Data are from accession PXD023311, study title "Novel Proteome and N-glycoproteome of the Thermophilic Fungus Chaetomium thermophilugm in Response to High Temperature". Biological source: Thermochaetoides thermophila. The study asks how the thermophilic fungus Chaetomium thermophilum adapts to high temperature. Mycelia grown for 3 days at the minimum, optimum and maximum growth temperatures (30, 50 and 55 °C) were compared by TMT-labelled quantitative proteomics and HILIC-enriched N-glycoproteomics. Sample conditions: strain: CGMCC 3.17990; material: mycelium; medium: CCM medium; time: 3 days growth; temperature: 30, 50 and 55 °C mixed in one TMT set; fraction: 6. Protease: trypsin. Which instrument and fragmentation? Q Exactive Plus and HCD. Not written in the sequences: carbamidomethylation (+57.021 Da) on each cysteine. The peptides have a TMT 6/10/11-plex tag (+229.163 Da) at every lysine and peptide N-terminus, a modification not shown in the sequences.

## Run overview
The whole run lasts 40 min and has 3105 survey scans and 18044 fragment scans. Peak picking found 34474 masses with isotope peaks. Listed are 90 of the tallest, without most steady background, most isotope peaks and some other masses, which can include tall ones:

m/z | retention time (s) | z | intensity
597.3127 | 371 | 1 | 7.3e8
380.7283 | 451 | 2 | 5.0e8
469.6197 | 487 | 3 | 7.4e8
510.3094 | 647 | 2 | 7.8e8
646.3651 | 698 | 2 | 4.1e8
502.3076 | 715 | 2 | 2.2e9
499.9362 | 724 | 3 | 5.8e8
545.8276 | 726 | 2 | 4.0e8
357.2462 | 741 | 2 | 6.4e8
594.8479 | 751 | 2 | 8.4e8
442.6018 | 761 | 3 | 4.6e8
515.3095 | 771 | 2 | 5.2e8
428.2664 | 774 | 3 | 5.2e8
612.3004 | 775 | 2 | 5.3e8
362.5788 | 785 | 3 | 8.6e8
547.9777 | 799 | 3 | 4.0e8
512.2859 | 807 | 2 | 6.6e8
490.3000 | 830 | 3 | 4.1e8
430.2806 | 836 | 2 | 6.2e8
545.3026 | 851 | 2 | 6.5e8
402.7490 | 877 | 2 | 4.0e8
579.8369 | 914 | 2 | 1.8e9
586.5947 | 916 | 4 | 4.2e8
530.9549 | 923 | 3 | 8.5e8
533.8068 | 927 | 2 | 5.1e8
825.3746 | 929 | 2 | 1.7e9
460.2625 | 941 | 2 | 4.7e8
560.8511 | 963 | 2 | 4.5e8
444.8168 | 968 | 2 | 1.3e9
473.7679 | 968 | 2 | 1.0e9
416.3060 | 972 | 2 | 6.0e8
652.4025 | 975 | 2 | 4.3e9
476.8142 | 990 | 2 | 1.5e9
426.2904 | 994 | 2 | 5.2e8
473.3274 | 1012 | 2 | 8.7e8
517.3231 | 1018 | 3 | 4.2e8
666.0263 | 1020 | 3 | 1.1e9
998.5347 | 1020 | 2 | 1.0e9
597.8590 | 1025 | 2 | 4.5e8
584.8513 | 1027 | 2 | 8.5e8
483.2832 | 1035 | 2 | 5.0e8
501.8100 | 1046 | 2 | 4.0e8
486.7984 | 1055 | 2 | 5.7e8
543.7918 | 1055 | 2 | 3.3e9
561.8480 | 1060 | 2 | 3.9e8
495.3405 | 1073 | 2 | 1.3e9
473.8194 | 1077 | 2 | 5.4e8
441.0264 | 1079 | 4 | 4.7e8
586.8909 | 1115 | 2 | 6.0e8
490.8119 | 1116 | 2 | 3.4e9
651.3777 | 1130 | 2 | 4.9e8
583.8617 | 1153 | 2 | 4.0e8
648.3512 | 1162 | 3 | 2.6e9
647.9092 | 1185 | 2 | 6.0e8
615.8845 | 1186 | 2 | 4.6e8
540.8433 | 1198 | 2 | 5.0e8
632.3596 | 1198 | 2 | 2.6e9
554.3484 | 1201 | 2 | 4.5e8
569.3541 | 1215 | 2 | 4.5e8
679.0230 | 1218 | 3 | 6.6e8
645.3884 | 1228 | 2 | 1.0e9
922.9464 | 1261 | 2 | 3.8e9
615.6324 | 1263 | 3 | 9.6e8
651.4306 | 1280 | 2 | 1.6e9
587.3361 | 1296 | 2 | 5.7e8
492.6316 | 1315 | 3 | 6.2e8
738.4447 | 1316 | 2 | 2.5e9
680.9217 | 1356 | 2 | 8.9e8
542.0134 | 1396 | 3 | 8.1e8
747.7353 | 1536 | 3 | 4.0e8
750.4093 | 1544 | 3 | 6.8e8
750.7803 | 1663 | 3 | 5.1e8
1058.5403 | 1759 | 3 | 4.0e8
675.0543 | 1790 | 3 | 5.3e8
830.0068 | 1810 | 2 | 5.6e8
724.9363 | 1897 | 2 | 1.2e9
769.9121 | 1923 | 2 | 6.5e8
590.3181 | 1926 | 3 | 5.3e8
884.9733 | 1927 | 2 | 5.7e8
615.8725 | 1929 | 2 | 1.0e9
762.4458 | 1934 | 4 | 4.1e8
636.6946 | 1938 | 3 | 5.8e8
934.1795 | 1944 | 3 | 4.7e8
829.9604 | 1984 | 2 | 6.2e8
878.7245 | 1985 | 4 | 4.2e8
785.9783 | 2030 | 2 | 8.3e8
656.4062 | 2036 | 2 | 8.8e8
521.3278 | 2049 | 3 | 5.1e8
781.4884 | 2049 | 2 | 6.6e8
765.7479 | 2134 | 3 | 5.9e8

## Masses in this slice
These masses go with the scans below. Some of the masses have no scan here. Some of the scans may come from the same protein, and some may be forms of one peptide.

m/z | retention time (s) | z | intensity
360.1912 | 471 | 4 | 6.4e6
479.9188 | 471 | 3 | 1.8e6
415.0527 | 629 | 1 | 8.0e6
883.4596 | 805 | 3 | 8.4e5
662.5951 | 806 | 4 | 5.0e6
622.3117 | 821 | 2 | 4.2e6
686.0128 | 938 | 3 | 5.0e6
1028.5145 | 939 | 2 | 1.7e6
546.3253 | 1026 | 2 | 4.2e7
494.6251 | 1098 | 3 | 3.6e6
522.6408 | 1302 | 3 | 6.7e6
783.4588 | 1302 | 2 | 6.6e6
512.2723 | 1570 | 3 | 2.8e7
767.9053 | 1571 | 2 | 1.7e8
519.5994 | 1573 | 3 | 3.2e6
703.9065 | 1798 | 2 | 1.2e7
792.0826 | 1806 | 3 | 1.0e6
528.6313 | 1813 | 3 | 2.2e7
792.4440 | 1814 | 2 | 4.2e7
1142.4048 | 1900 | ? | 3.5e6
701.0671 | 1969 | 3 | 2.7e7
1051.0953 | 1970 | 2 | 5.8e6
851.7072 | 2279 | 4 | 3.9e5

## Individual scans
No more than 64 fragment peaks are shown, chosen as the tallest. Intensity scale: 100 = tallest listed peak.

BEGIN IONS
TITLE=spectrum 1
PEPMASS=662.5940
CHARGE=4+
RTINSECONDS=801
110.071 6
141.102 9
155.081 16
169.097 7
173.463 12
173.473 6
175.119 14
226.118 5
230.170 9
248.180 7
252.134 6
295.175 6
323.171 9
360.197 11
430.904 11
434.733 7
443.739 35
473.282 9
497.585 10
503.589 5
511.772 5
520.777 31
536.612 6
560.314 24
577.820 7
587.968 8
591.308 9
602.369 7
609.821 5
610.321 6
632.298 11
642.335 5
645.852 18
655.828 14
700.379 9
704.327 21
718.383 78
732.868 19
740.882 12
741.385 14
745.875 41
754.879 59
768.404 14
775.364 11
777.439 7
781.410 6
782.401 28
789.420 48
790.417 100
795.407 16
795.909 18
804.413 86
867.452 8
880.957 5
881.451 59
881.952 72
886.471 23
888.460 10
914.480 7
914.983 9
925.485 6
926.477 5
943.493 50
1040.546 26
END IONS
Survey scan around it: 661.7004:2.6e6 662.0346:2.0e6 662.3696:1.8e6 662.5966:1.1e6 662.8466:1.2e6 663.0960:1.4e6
Best hit: ETEDAIHREPTVPGPAGTSIGQR - very high, 99%
Fragment annotation: 804.413 (b12++) | 718.383 (y7) | 881.952 (b14++ isotope) | 754.879 (b11++) | 881.451 (b14++) | 943.493 (y10) | 789.420 (y8) | 745.875 (b11-H2O++) | 443.739 (y9++) | 520.777 (y11++) | 782.401 (b21+++) | 1040.546 (y11) | 560.314 (y5) | 886.471 (y9) | 704.327 (b4) | 795.909 (b12-H2O++ isotope) | 155.081 (internal PG) | 795.407 (b12-H2O++) | 655.828 (b9++) | 175.119 (y1) | 775.364 (b5) | 360.197 (y3) | 230.170 (tag ion) | 473.282 (y4) | 323.171 (internal PGPA) | 591.308 (b8++) | 700.379 (y7-H2O) | 141.102 (internal PA-CO) | 587.968 (b14+++) | 169.097 (internal PA) | 434.733 (y9-H2O++) | 536.612 (b12+++) | 110.071 (immonium H) | 252.134 (internal PGP) | 925.485 (y10-H2O) | 503.589 (b11+++) | 511.772 (y11-H2O++) | 226.118 (internal GPA)

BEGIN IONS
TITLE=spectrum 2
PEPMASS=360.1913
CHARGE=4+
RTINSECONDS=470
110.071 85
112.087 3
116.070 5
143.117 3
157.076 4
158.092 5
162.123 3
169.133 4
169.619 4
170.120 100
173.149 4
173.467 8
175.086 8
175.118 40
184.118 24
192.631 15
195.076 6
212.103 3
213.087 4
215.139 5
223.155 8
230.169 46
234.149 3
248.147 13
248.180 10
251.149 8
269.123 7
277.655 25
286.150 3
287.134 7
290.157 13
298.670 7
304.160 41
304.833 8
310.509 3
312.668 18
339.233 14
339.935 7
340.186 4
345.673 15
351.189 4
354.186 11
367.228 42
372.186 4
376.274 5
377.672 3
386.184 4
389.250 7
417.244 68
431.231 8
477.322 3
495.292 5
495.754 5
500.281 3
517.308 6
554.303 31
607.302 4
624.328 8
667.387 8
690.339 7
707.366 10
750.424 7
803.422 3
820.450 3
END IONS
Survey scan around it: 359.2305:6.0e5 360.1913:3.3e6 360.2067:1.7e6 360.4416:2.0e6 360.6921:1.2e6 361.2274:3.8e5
Best hit: HQEM(+15.99)LHIER - very high, 99%
Fragment annotation: 110.071 (immonium H) | 417.244 (y3) | 230.169 (tag ion) | 367.228 (b1) | 304.160 (y2) | 175.118 (y1) | 554.303 (y4) | 277.655 (y4++) | 184.118 (b1++) | 312.668 (b3++) | 339.233 (a1) | 248.147 (b2++) | 707.366 (b4-CH4SO) | 667.387 (y5) | 624.328 (b3) | 251.149 (internal LH) | 223.155 (internal LH-CO) | 287.134 (y2-NH3) | 750.424 (y6-CH4SO) | 158.092 (y1-NH3) | 386.184 (b4++) | 607.302 (b3-NH3) | 820.450 (b5-CH4SO) | 286.150 (y2-H2O) | 112.087 (immonium R-NH3) | 377.672 (b4-NH3++)

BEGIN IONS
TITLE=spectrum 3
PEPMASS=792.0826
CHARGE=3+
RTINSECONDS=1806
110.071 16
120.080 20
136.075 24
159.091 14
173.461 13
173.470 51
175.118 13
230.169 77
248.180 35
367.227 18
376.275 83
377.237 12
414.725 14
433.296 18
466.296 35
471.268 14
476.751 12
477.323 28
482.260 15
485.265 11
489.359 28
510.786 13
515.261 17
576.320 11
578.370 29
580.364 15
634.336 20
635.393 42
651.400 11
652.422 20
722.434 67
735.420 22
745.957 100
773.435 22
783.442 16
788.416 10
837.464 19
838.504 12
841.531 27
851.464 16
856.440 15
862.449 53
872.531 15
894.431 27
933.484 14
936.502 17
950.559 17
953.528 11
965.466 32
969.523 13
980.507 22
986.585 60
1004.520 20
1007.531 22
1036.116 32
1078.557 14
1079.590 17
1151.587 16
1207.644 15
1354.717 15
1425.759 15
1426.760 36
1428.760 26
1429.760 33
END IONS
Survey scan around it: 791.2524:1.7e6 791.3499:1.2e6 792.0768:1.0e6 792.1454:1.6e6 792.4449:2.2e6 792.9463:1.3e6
Best hit: VNSGSVYAIDGQDWYLK picked at isotope +1 - high, 85%
Fragment annotation: 376.275 (y1) | 230.169 (tag ion) | 635.393 (y3-NH3) | 489.359 (y2) | 136.075 (immonium Y) | 1007.531 (b8) | 773.435 (b6) | 652.422 (y3) | 936.502 (b7) | 159.091 (immonium W) | 838.504 (y4) | 953.528 (y5)
Probable co-eluting peptide: FQELDAAFGK (2+), giving 433.296 (y2) | 580.364 (y3) | 634.336 (b3) | 651.400 (y4) | 722.434 (y5) | 837.464 (y6) | 862.449 (b5) | 933.484 (b6) | 1004.520 (b7) | 1079.590 (y8) | 1151.587 (b8) | 1207.644 (y9)

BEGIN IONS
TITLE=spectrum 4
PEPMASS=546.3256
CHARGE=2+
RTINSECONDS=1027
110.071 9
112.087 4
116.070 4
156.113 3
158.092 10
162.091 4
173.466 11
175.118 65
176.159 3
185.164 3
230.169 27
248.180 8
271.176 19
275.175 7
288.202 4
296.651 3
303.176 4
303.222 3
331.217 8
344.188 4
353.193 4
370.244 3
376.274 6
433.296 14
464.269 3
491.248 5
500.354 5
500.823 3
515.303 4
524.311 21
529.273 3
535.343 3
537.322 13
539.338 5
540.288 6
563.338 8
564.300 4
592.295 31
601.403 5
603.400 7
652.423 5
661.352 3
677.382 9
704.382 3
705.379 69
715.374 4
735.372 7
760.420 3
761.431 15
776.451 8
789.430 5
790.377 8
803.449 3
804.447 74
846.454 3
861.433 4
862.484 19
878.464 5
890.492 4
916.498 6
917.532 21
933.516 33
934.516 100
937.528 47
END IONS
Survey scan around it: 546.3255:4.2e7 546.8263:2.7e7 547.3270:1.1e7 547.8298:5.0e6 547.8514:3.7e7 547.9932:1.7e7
Best hit: TCTLVLR - very high, 99%
Fragment annotation: 804.447 (b5) | 705.379 (b4) | 175.118 (y1) | 592.295 (b3) | 230.169 (tag ion) | 917.532 (b6) | 271.176 (y2-NH3) | 761.431 (y6) | 537.322 (precursor-H2O++) | 158.092 (y1-NH3) | 677.382 (a4) | 776.451 (a5) | 331.217 (b1) | 491.248 (b2) | 500.354 (y4) | 601.403 (y5) | 112.087 (immonium R-NH3) | 564.300 (a3) | 288.202 (y2) | 370.244 (y3-NH3) | 303.222 (a1)

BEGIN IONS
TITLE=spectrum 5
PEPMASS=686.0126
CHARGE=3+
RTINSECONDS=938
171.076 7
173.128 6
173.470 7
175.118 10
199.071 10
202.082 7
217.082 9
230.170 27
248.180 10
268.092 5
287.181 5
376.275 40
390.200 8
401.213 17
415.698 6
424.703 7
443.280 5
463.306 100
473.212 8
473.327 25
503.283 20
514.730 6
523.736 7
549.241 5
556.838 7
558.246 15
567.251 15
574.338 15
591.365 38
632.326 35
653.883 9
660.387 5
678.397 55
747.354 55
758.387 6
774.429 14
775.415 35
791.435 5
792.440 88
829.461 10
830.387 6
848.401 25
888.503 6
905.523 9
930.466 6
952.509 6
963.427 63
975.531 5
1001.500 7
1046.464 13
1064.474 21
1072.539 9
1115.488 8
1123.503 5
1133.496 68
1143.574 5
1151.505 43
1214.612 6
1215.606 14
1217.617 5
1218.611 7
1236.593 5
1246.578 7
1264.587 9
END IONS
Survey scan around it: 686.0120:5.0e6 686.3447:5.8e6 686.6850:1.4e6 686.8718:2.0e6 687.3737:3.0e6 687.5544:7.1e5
Best hit: CLEDTDTSINSQSK - very high, 99%
Fragment annotation: 463.306 (y2) | 792.440 (y5) | 1133.496 (b8-H2O) | 963.427 (b6) | 678.397 (y4) | 747.354 (b4) | 1151.505 (b8) | 376.275 (y1) | 591.365 (y3) | 632.326 (b3) | 775.415 (y5-NH3) | 230.170 (tag ion) | 848.401 (b5) | 1064.474 (b7) | 503.283 (b2) | 574.338 (y3-NH3) | 774.429 (y5-H2O) | 1046.464 (b7-H2O) | 199.071 (internal DT-H2O) | 217.082 (internal DT) | 905.523 (y6) | 1264.587 (b9) | 390.200 (b1) | 1246.578 (b9-H2O) | 202.082 (internal NS) | 888.503 (y6-NH3) | 830.387 (b5-H2O) | 660.387 (y4-H2O) | 287.181 (y3-H2O++) | 975.531 (y7-NH3) | 1236.593 (a9)

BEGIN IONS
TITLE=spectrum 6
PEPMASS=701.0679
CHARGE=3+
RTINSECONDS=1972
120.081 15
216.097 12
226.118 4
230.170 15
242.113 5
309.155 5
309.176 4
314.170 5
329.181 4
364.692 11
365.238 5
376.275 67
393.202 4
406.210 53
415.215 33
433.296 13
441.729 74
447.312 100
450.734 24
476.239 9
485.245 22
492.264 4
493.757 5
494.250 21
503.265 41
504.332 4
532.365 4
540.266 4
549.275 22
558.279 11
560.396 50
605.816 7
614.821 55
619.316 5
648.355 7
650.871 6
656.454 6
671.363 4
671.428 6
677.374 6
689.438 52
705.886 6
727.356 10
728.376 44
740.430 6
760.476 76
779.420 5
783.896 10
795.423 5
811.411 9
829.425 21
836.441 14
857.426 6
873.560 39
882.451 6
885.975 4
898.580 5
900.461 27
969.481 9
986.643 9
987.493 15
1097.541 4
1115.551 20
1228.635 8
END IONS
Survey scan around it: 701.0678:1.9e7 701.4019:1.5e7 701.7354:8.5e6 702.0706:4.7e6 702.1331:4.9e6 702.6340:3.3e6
Best hit: DASPQTASQLLAELAK - very high, 99%
Fragment annotation: 447.312 (y2) | 760.476 (y5) | 376.275 (y1) | 689.438 (y4) | 560.396 (y3) | 728.376 (b5) | 503.265 (b3) | 873.560 (y6) | 900.461 (b7) | 829.425 (b6) | 1115.551 (b9) | 230.170 (tag ion) | 987.493 (b8) | 216.097 (internal SQ) | 969.481 (b8-H2O) | 986.643 (y7) | 811.411 (b6-H2O) | 1228.635 (b10) | 671.428 (y4-H2O) | 882.451 (b7-H2O) | 314.170 (internal LAE) | 329.181 (internal SQL) | 1097.541 (b9-H2O) | 226.118 (internal PQ)

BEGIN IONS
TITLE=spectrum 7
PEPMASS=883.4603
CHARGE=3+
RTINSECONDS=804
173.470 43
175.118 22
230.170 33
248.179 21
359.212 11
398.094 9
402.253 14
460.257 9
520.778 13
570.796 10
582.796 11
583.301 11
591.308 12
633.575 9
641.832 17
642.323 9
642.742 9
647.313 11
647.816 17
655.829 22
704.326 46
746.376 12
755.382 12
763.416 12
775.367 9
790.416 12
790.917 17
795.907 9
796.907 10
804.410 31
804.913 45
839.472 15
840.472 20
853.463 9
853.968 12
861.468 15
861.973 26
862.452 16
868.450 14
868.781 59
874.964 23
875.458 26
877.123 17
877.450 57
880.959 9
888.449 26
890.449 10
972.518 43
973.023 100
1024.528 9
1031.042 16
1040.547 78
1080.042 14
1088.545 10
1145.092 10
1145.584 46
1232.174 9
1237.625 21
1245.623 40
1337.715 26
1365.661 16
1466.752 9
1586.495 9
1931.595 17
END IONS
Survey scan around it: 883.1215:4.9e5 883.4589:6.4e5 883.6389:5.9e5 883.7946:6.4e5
Best hit: ETEDAIHREPTVPGPAGTSIGQR picked at isotope +1 - high, 90%
Fragment annotation: 973.023 (y19++ isotope) | 1040.547 (y11) | 877.450 (precursor-NH3+++) | 1145.584 (y22++ isotope) | 704.326 (b4) | 804.913 (b12++ isotope) | 972.518 (y19++) | 230.170 (tag ion) | 804.410 (b12++) | 888.449 (b6) | 1337.715 (y14) | 175.118 (y1) | 655.829 (b9++) | 647.816 (b9-NH3++ isotope) | 877.123 (precursor-H2O+++) | 868.450 (y9-H2O) | 520.778 (y11++) | 591.308 (b8++) | 746.376 (b11-NH3++) | 583.301 (b8-NH3++ isotope) | 359.212 (b1) | 647.313 (b9-NH3++) | 582.796 (b8-NH3++) | 1145.092 (y22++) | 795.907 (b12-NH3++) | 460.257 (b2) | 1466.752 (y15) | 775.367 (b5)

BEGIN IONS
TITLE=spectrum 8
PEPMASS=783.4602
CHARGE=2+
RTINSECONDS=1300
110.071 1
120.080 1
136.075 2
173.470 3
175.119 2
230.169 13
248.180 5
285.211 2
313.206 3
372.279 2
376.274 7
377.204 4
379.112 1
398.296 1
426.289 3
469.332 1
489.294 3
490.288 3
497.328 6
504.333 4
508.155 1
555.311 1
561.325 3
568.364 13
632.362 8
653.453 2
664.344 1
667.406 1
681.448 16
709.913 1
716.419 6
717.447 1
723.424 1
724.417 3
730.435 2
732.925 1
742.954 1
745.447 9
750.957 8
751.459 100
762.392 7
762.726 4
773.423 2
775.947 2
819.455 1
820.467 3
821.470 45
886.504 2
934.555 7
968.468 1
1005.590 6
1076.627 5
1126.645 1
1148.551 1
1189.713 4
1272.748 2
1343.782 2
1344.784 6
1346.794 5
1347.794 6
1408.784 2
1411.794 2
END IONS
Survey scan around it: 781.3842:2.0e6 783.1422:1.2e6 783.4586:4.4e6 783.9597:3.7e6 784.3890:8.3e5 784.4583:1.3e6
Best hit: M(+15.99)LAALPGYQK - very high, 99%
Fragment annotation: 751.459 (precursor-CH4SO++) | 821.470 (y5) | 681.448 (b5-CH4SO) | 230.169 (tag ion) | 568.364 (b4-CH4SO) | 745.447 (b5) | 632.362 (b4) | 934.555 (y6) | 376.274 (y1) | 1005.590 (y7) | 497.328 (b3-CH4SO) | 1076.627 (y8) | 377.204 (b1) | 504.333 (y2) | 1189.713 (y9) | 561.325 (b3) | 724.417 (y4) | 426.289 (b2-CH4SO) | 490.288 (b2) | 136.075 (immonium Y) | 1126.645 (b9-CH4SO) | 717.447 (a5)

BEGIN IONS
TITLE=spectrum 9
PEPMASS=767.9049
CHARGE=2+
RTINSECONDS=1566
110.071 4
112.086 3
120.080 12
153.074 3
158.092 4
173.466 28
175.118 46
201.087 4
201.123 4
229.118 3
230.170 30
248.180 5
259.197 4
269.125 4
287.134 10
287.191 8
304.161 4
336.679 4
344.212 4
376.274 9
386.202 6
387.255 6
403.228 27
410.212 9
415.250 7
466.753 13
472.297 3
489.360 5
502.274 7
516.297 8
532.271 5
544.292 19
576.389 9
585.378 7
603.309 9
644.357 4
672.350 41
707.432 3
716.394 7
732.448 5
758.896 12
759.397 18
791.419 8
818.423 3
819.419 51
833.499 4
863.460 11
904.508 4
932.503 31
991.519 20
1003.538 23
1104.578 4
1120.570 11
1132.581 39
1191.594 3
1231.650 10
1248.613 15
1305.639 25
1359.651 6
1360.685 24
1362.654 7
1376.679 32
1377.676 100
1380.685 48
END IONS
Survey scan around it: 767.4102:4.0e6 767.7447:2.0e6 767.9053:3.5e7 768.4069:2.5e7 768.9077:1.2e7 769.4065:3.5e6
Best hit: GGAEQFIAEVER - very high, 99%
Fragment annotation: 819.419 (b6) | 175.118 (y1) | 672.350 (b5) | 1132.581 (b9) | 932.503 (b7) | 230.170 (tag ion) | 403.228 (y3) | 1360.685 (b11) | 1003.538 (b8) | 991.519 (y8) | 544.292 (b4) | 759.397 (precursor-NH3++) | 1248.613 (y11) | 758.896 (precursor-H2O++) | 120.080 (immonium F) | 863.460 (y7) | 1120.570 (y9) | 287.134 (y2-NH3) | 1231.650 (b10) | 603.309 (y5) | 287.191 (b1) | 516.297 (a4) | 791.419 (a6) | 415.250 (b3) | 716.394 (y6) | 386.202 (y3-NH3) | 387.255 (a3) | 532.271 (y4) | 201.123 (internal EV-CO) | 201.087 (internal AE) | 158.092 (y1-NH3) | 644.357 (a5) | 904.508 (a7) | 304.161 (y2) | 259.197 (a1) | 344.212 (b2) | 229.118 (internal EV) | 1191.594 (y10) | 112.086 (immonium R-NH3)
Probable co-eluting peptide: EIIFTSGATESNNMSIK (3+), giving 376.274 (y1) | 472.297 (b2) | 489.360 (y2) | 576.389 (y3) | 585.378 (b3) | 707.432 (y4) | 732.448 (b4) | 833.499 (b5)

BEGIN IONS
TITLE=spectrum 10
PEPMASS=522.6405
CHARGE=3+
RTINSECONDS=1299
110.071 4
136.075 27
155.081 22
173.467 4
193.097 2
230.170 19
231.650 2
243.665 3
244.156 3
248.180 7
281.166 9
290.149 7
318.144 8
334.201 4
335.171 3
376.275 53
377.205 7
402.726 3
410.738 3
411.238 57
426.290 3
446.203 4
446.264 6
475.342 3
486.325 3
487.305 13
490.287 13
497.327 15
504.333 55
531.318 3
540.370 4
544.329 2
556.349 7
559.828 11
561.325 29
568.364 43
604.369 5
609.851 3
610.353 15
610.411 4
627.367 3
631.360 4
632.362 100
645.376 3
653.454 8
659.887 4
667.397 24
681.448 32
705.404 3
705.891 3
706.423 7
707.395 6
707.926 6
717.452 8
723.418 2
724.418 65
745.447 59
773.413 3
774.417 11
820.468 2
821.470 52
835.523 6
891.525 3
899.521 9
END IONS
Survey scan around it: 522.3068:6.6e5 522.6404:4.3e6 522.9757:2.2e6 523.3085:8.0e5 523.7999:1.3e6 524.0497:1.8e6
Same neutral mass as scan 8, at another charge and at about the same time. The peaks in common include scan 8's b2, b3, b4, b5, y1, y2, y4 and y5.
Best hit: M(+15.99)LAALPGYQK - very high, 99%
Fragment annotation: 632.362 (b4) | 724.418 (y4) | 745.447 (b5) | 411.238 (y5++) | 504.333 (y2) | 376.275 (y1) | 821.470 (y5) | 568.364 (b4-CH4SO) | 681.448 (b5-CH4SO) | 561.325 (b3) | 136.075 (immonium Y) | 667.397 (y3) | 155.081 (internal PG) | 230.170 (tag ion) | 497.327 (b3-CH4SO) | 487.305 (y2-NH3) | 490.287 (b2) | 899.521 (b7) | 717.452 (a5) | 318.144 (internal PGY) | 377.205 (b1) | 707.395 (y4-NH3) | 835.523 (b7-CH4SO) | 604.369 (a4) | 446.203 (internal PGYQ) | 334.201 (y3++) | 402.726 (y5-NH3++) | 426.290 (b2-CH4SO) | 486.325 (y2-H2O) | 244.156 (y2-NH3++)

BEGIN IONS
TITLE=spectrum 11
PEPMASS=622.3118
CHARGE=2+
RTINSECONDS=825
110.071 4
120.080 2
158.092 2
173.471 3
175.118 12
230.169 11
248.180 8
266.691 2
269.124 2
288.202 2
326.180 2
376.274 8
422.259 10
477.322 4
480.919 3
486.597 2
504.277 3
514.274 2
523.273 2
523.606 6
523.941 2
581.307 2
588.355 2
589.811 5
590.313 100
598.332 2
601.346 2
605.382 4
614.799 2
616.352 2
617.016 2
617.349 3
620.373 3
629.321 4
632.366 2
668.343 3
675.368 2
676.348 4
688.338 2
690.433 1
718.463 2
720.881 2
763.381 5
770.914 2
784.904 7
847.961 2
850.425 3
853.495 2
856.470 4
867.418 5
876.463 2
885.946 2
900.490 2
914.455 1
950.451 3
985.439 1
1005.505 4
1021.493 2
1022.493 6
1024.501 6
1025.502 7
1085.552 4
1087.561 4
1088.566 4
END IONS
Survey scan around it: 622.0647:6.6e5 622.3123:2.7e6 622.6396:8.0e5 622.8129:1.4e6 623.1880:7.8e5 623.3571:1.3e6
Best hit: M(+15.99)YAESLER - moderate, 65%
Fragment annotation: 590.313 (precursor-CH4SO++) | 175.118 (y1) | 230.169 (tag ion) | 763.381 (b5-CH4SO) | 867.418 (y7) | 676.348 (b4-CH4SO) | 1005.505 (b7-CH4SO) | 504.277 (y4) | 876.463 (b6-CH4SO) | 158.092 (y1-NH3)

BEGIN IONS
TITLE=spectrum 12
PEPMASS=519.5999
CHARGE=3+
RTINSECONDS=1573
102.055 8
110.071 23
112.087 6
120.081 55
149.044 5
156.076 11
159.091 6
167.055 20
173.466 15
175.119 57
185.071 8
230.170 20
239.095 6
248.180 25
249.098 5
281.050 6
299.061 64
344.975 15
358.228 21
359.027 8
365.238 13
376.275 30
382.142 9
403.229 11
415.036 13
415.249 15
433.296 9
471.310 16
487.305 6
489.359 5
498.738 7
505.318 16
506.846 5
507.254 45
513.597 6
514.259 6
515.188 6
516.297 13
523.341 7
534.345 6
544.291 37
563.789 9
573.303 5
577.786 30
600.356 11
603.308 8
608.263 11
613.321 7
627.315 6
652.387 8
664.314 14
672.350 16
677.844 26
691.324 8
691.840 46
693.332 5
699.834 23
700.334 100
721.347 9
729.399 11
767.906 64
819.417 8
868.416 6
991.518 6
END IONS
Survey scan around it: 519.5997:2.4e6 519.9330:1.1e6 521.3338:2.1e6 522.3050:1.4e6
Relative to scan 9, this peptide measures about 21.98 Da heavier. Shared peaks include that scan's b3, b4, b5, b6, y1 and y3.
Best hit: GGAEQFIAEVER + a sodium ion in place of a proton (+21.982 Da) (site open) - high, 90%
Fragment annotation: 175.119 (y1) | 120.081 (immonium F) | 507.254 (y8++) | 544.291 (b4) | 230.170 (tag ion) | 672.350 (b5) | 415.249 (b3) | 516.297 (a4) | 403.229 (y3) | 608.263 (y5-NH3) | 721.347 (y6-NH3) | 819.417 (b6) | 102.055 (immonium E) | 498.738 (y8-NH3++) | 112.087 (immonium R-NH3) | 868.416 (y7-NH3) | 513.597 (precursor-H2O+++)

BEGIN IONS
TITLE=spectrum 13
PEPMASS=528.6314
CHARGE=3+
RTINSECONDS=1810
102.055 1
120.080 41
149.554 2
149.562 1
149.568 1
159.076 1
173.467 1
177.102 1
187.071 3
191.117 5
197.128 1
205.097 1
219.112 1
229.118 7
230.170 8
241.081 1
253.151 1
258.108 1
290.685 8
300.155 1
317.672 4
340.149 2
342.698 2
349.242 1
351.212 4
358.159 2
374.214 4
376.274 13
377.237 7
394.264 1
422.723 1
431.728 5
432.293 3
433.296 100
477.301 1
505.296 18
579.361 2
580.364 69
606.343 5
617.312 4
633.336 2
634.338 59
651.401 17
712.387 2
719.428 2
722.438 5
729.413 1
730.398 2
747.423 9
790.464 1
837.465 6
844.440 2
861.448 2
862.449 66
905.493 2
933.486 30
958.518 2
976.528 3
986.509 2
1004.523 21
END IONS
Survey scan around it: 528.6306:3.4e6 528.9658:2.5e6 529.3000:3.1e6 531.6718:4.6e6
Best hit: FQELDAAFGK - very high, 99%
Fragment annotation: 433.296 (y2) | 580.364 (y3) | 862.449 (b5) | 634.338 (b3) | 120.080 (immonium F) | 933.486 (b6) | 1004.523 (b7) | 505.296 (b2) | 651.401 (y4) | 376.274 (y1) | 747.423 (b4) | 290.685 (y3++) | 230.170 (tag ion) | 229.118 (internal LD) | 377.237 (b1) | 837.465 (y6) | 606.343 (a3) | 191.117 (internal AF-CO) | 722.438 (y5) | 617.312 (b3-NH3) | 187.071 (internal DA) | 976.528 (a7) | 844.440 (b5-H2O) | 905.493 (a6) | 986.509 (b7-H2O) | 730.398 (b4-NH3) | 358.159 (internal ELD) | 340.149 (internal ELD-H2O) | 719.428 (a4) | 219.112 (internal AF) | 729.413 (b4-H2O) | 258.108 (internal QE) | 477.301 (a2) | 205.097 (internal FG) | 102.055 (immonium E) | 159.076 (internal DA-CO) | 349.242 (a1) | 300.155 (internal LDA) | 177.102 (internal FG-CO)

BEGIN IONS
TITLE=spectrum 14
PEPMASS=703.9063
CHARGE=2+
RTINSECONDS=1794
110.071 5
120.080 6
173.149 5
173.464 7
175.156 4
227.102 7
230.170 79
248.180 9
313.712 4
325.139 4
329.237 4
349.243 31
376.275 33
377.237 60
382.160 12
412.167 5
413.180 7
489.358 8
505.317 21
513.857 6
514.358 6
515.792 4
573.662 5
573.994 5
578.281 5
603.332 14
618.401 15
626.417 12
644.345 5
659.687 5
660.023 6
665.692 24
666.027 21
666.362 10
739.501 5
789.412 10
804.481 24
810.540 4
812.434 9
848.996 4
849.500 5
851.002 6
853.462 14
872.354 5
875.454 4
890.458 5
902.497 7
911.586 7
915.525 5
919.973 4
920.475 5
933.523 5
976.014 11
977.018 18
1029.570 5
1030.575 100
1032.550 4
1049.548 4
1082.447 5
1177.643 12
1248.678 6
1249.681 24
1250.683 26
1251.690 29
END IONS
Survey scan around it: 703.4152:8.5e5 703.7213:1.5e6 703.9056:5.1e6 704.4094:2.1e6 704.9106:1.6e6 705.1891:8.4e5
Best hit: FPEWIEK - very high, 99%
Fragment annotation: 1030.575 (y6) | 230.170 (tag ion) | 377.237 (b1) | 376.275 (y1) | 349.243 (a1) | 804.481 (y4) | 505.317 (y2) | 618.401 (y3) | 603.332 (b3) | 789.412 (b4) | 227.102 (internal PE) | 413.180 (internal PEW) | 902.497 (b5) | 120.080 (immonium F) | 933.523 (y5) | 515.792 (y6++)

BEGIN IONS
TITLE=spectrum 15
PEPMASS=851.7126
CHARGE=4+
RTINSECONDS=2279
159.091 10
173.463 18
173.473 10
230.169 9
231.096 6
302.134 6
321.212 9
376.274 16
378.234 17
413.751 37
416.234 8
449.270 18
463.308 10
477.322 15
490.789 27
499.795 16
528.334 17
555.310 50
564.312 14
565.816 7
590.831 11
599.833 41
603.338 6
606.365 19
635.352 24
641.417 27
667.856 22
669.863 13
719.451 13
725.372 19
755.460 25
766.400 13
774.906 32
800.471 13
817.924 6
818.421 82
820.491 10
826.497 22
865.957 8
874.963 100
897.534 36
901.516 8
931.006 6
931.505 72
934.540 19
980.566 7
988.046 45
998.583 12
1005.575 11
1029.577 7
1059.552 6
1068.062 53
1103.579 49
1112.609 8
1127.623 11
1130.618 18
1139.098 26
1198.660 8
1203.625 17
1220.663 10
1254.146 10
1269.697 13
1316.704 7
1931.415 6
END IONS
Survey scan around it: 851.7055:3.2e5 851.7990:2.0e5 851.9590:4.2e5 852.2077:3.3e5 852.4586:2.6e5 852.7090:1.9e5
Best hit: INAINAATEAACLILSVDETIRNEESK - high, 90%
Fragment annotation: 874.963 (y13++) | 818.421 (y12++) | 931.505 (y14++) | 1068.062 (y16++) | 1103.579 (y17++) | 988.046 (y15++) | 897.534 (b7) | 774.906 (y11++) | 641.417 (b4) | 1139.098 (y18++) | 755.460 (b5) | 826.497 (b6) | 667.856 (y9++) | 725.372 (y10++) | 528.334 (b3) | 1203.625 (y19++) | 376.274 (y1) | 1269.697 (b11) | 998.583 (b8) | 1127.623 (b9) | 463.308 (y2) | 1254.146 (y20++) | 230.169 (tag ion) | 865.957 (y13-H2O++) | 1198.660 (b10) | 980.566 (b8-H2O) | 1316.704 (y9-H2O) | 231.096 (internal TE) | 302.134 (internal ATE) | 1059.552 (y16-NH3++) | 603.338 (y8++)

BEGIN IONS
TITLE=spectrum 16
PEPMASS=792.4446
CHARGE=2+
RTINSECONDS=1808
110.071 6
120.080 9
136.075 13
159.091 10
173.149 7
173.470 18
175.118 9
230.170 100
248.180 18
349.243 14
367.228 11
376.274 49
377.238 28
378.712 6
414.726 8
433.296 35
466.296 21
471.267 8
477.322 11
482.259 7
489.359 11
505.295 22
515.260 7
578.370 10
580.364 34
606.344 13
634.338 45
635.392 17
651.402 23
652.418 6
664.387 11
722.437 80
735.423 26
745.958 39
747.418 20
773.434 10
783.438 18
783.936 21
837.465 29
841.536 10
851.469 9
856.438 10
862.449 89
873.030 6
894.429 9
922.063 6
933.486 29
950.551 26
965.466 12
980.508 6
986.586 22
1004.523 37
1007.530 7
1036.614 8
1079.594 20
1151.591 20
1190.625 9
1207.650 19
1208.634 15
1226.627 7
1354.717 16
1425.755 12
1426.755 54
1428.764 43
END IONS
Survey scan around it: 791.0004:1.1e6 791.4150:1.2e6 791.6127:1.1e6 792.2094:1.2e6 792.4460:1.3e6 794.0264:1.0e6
Same neutral mass as scan 13, in a different charge state and at about the same time. Shared peaks include that scan's b6, b7, y1, y2, y3, y4, y5 and y6.
Best hit: FQELDAAFGK - very high, 99%
Fragment annotation: 230.170 (tag ion) | 862.449 (b5) | 722.437 (y5) | 376.274 (y1) | 634.338 (b3) | 1004.523 (b7) | 433.296 (y2) | 580.364 (y3) | 933.486 (b6) | 837.465 (y6) | 377.238 (b1) | 950.551 (y7) | 651.402 (y4) | 505.295 (b2) | 783.936 (precursor-NH3++) | 747.418 (b4) | 1151.591 (b8) | 1079.594 (y8) | 1207.650 (y9) | 783.438 (precursor-H2O++) | 349.243 (a1) | 606.344 (a3) | 120.080 (immonium F)

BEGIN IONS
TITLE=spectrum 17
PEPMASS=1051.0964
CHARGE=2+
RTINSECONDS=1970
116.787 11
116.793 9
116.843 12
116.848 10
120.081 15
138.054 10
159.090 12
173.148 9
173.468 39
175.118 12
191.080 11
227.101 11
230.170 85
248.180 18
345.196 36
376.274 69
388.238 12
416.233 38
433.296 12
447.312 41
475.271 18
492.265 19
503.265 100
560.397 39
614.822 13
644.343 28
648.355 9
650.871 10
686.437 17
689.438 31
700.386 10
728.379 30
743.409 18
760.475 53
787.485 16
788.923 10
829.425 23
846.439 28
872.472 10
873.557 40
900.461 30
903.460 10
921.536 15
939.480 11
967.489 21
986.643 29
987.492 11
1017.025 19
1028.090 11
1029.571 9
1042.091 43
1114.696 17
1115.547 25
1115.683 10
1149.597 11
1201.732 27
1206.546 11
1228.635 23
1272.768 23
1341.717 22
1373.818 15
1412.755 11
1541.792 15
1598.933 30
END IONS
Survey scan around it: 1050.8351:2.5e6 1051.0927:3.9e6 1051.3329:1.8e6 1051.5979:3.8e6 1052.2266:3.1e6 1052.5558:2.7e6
Same neutral mass as scan 6, in a different charge state and at about the same time. Shared peaks include that scan's b10, y1, y2, y3, y4, y5, y6 and y7.
Best hit: DASPQTASQLLAELAK - very high, 99%
Fragment annotation: 503.265 (b3) | 230.170 (tag ion) | 376.274 (y1) | 760.475 (y5) | 1042.091 (precursor-H2O++) | 447.312 (y2) | 873.557 (y6) | 560.397 (y3) | 416.233 (b2) | 345.196 (b1) | 689.438 (y4) | 1598.933 (y13) | 900.461 (b7) | 728.379 (b5) | 986.643 (y7) | 1201.732 (y9) | 1115.547 (b9) | 1228.635 (b10) | 1272.768 (y10) | 829.425 (b6) | 1341.717 (b11) | 475.271 (a3) | 1114.696 (y8) | 1541.792 (b13) | 1373.818 (y11) | 388.238 (a2) | 987.492 (b8) | 1412.755 (b12) | 700.386 (a5)

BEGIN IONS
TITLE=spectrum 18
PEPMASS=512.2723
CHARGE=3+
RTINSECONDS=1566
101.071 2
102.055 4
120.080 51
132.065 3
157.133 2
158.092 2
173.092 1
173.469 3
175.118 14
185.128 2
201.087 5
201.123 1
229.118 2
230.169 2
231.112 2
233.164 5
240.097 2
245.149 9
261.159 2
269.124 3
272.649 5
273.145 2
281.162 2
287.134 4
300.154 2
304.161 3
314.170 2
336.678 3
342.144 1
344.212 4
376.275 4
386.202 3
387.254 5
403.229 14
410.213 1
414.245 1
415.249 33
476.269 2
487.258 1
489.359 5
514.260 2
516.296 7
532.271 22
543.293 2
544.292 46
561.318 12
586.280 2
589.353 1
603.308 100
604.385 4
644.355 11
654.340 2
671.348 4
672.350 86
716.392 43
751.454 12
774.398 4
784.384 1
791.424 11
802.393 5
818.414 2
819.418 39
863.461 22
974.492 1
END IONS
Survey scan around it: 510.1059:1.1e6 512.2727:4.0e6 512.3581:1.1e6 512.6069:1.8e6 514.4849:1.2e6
The same neutral mass as scan 9, in a different charge state and at about the same time. Recurring here: that scan's b6, y1, y2, y3, y4, y5, y6 and y7.
Best hit: GGAEQFIAEVER - very high, 99%
Fragment annotation: 603.308 (y5) | 672.350 (b5) | 120.080 (immonium F) | 544.292 (b4) | 716.392 (y6) | 819.418 (b6) | 415.249 (b3) | 863.461 (y7) | 532.271 (y4) | 403.229 (y3) | 175.118 (y1) | 644.355 (a5) | 791.424 (a6) | 516.296 (a4) | 802.393 (b6-NH3) | 201.087 (internal AE) | 387.254 (a3) | 233.164 (internal FI-CO) | 287.134 (y2-NH3) | 344.212 (b2) | 102.055 (immonium E) | 386.202 (y3-NH3) | 304.161 (y2) | 229.118 (internal EV) | 514.260 (y4-H2O) | 230.169 (tag ion) | 185.128 (internal IA) | 300.154 (internal AEV) | 157.133 (internal IA-CO) | 314.170 (internal IAE) | 101.071 (immonium Q) | 586.280 (y5-NH3) | 654.340 (b5-H2O) | 261.159 (internal FI) | 158.092 (y1-NH3) | 173.092 (internal AE-CO) | 201.123 (internal EV-CO) | 487.258 (y8-H2O++) | 974.492 (y8-NH3)

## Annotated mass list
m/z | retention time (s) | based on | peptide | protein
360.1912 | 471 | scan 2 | HQEM(+15.99)LHIER | t-SNARE coiled-coil homology domain-containing protein (G0SAW9)
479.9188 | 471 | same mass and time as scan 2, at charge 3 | HQEM(+15.99)LHIER | t-SNARE coiled-coil homology domain-containing protein (G0SAW9)
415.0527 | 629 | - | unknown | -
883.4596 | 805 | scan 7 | ETEDAIHREPTVPGPAGTSIGQR picked at isotope +1 | DNA damage-inducible protein 1 (G0S8E8)
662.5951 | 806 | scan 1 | ETEDAIHREPTVPGPAGTSIGQR | DNA damage-inducible protein 1 (G0S8E8)
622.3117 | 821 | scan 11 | M(+15.99)YAESLER (uncertain) | DNA damage-inducible protein 1 (G0S8E8), if the peptide is right
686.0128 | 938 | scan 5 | CLEDTDTSINSQSK | t-SNARE coiled-coil homology domain-containing protein (G0SAW9)
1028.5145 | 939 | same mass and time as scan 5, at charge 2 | CLEDTDTSINSQSK | t-SNARE coiled-coil homology domain-containing protein (G0SAW9)
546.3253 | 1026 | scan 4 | TCTLVLR | T-complex protein 1 subunit eta (G0S2X8)
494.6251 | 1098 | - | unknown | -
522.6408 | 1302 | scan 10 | M(+15.99)LAALPGYQK | t-SNARE coiled-coil homology domain-containing protein (G0SAW9)
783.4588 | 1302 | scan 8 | M(+15.99)LAALPGYQK | t-SNARE coiled-coil homology domain-containing protein (G0SAW9)
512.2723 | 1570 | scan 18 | GGAEQFIAEVER | T-complex protein 1 subunit eta (G0S2X8)
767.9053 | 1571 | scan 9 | GGAEQFIAEVER | T-complex protein 1 subunit eta (G0S2X8)
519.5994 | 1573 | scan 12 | GGAEQFIAEVER and a sodium ion in place of a proton (+21.982 Da), position not fixed by the fragments | T-complex protein 1 subunit eta (G0S2X8)
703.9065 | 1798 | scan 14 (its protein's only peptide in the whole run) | FPEWIEK | Uncharacterized protein (G0SEB4) (rests on one peptide)
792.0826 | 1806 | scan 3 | VNSGSVYAIDGQDWYLK picked at isotope +1 | -
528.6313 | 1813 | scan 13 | FQELDAAFGK | t-SNARE coiled-coil homology domain-containing protein (G0SAW9)
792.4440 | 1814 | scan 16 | FQELDAAFGK | t-SNARE coiled-coil homology domain-containing protein (G0SAW9)
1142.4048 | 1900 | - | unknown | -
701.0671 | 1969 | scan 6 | DASPQTASQLLAELAK | Bacteriophage T5 Orf172 DNA-binding domain-containing protein (G0SH50)
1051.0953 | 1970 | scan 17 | DASPQTASQLLAELAK | Bacteriophage T5 Orf172 DNA-binding domain-containing protein (G0SH50)
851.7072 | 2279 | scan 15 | INAINAATEAACLILSVDETIRNEESK | T-complex protein 1 subunit eta (G0S2X8)

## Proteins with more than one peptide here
- Scans 2, 5, 8, 10, 13 and 16: 4 peptides of t-SNARE coiled-coil homology domain-containing protein (CTHT_0048070, G0SAW9, Chaetomium thermophilum). These scans cover residues 91-100, 102-115, 165-174 and 232-240 of its 470 residues.
- Scans 4, 9, 12, 15 and 18: 3 peptides of T-complex protein 1 subunit eta (CTHT_0018870, G0S2X8, Chaetomium thermophilum). These scans cover residues 392-410 and 524-550 of its 575 residues.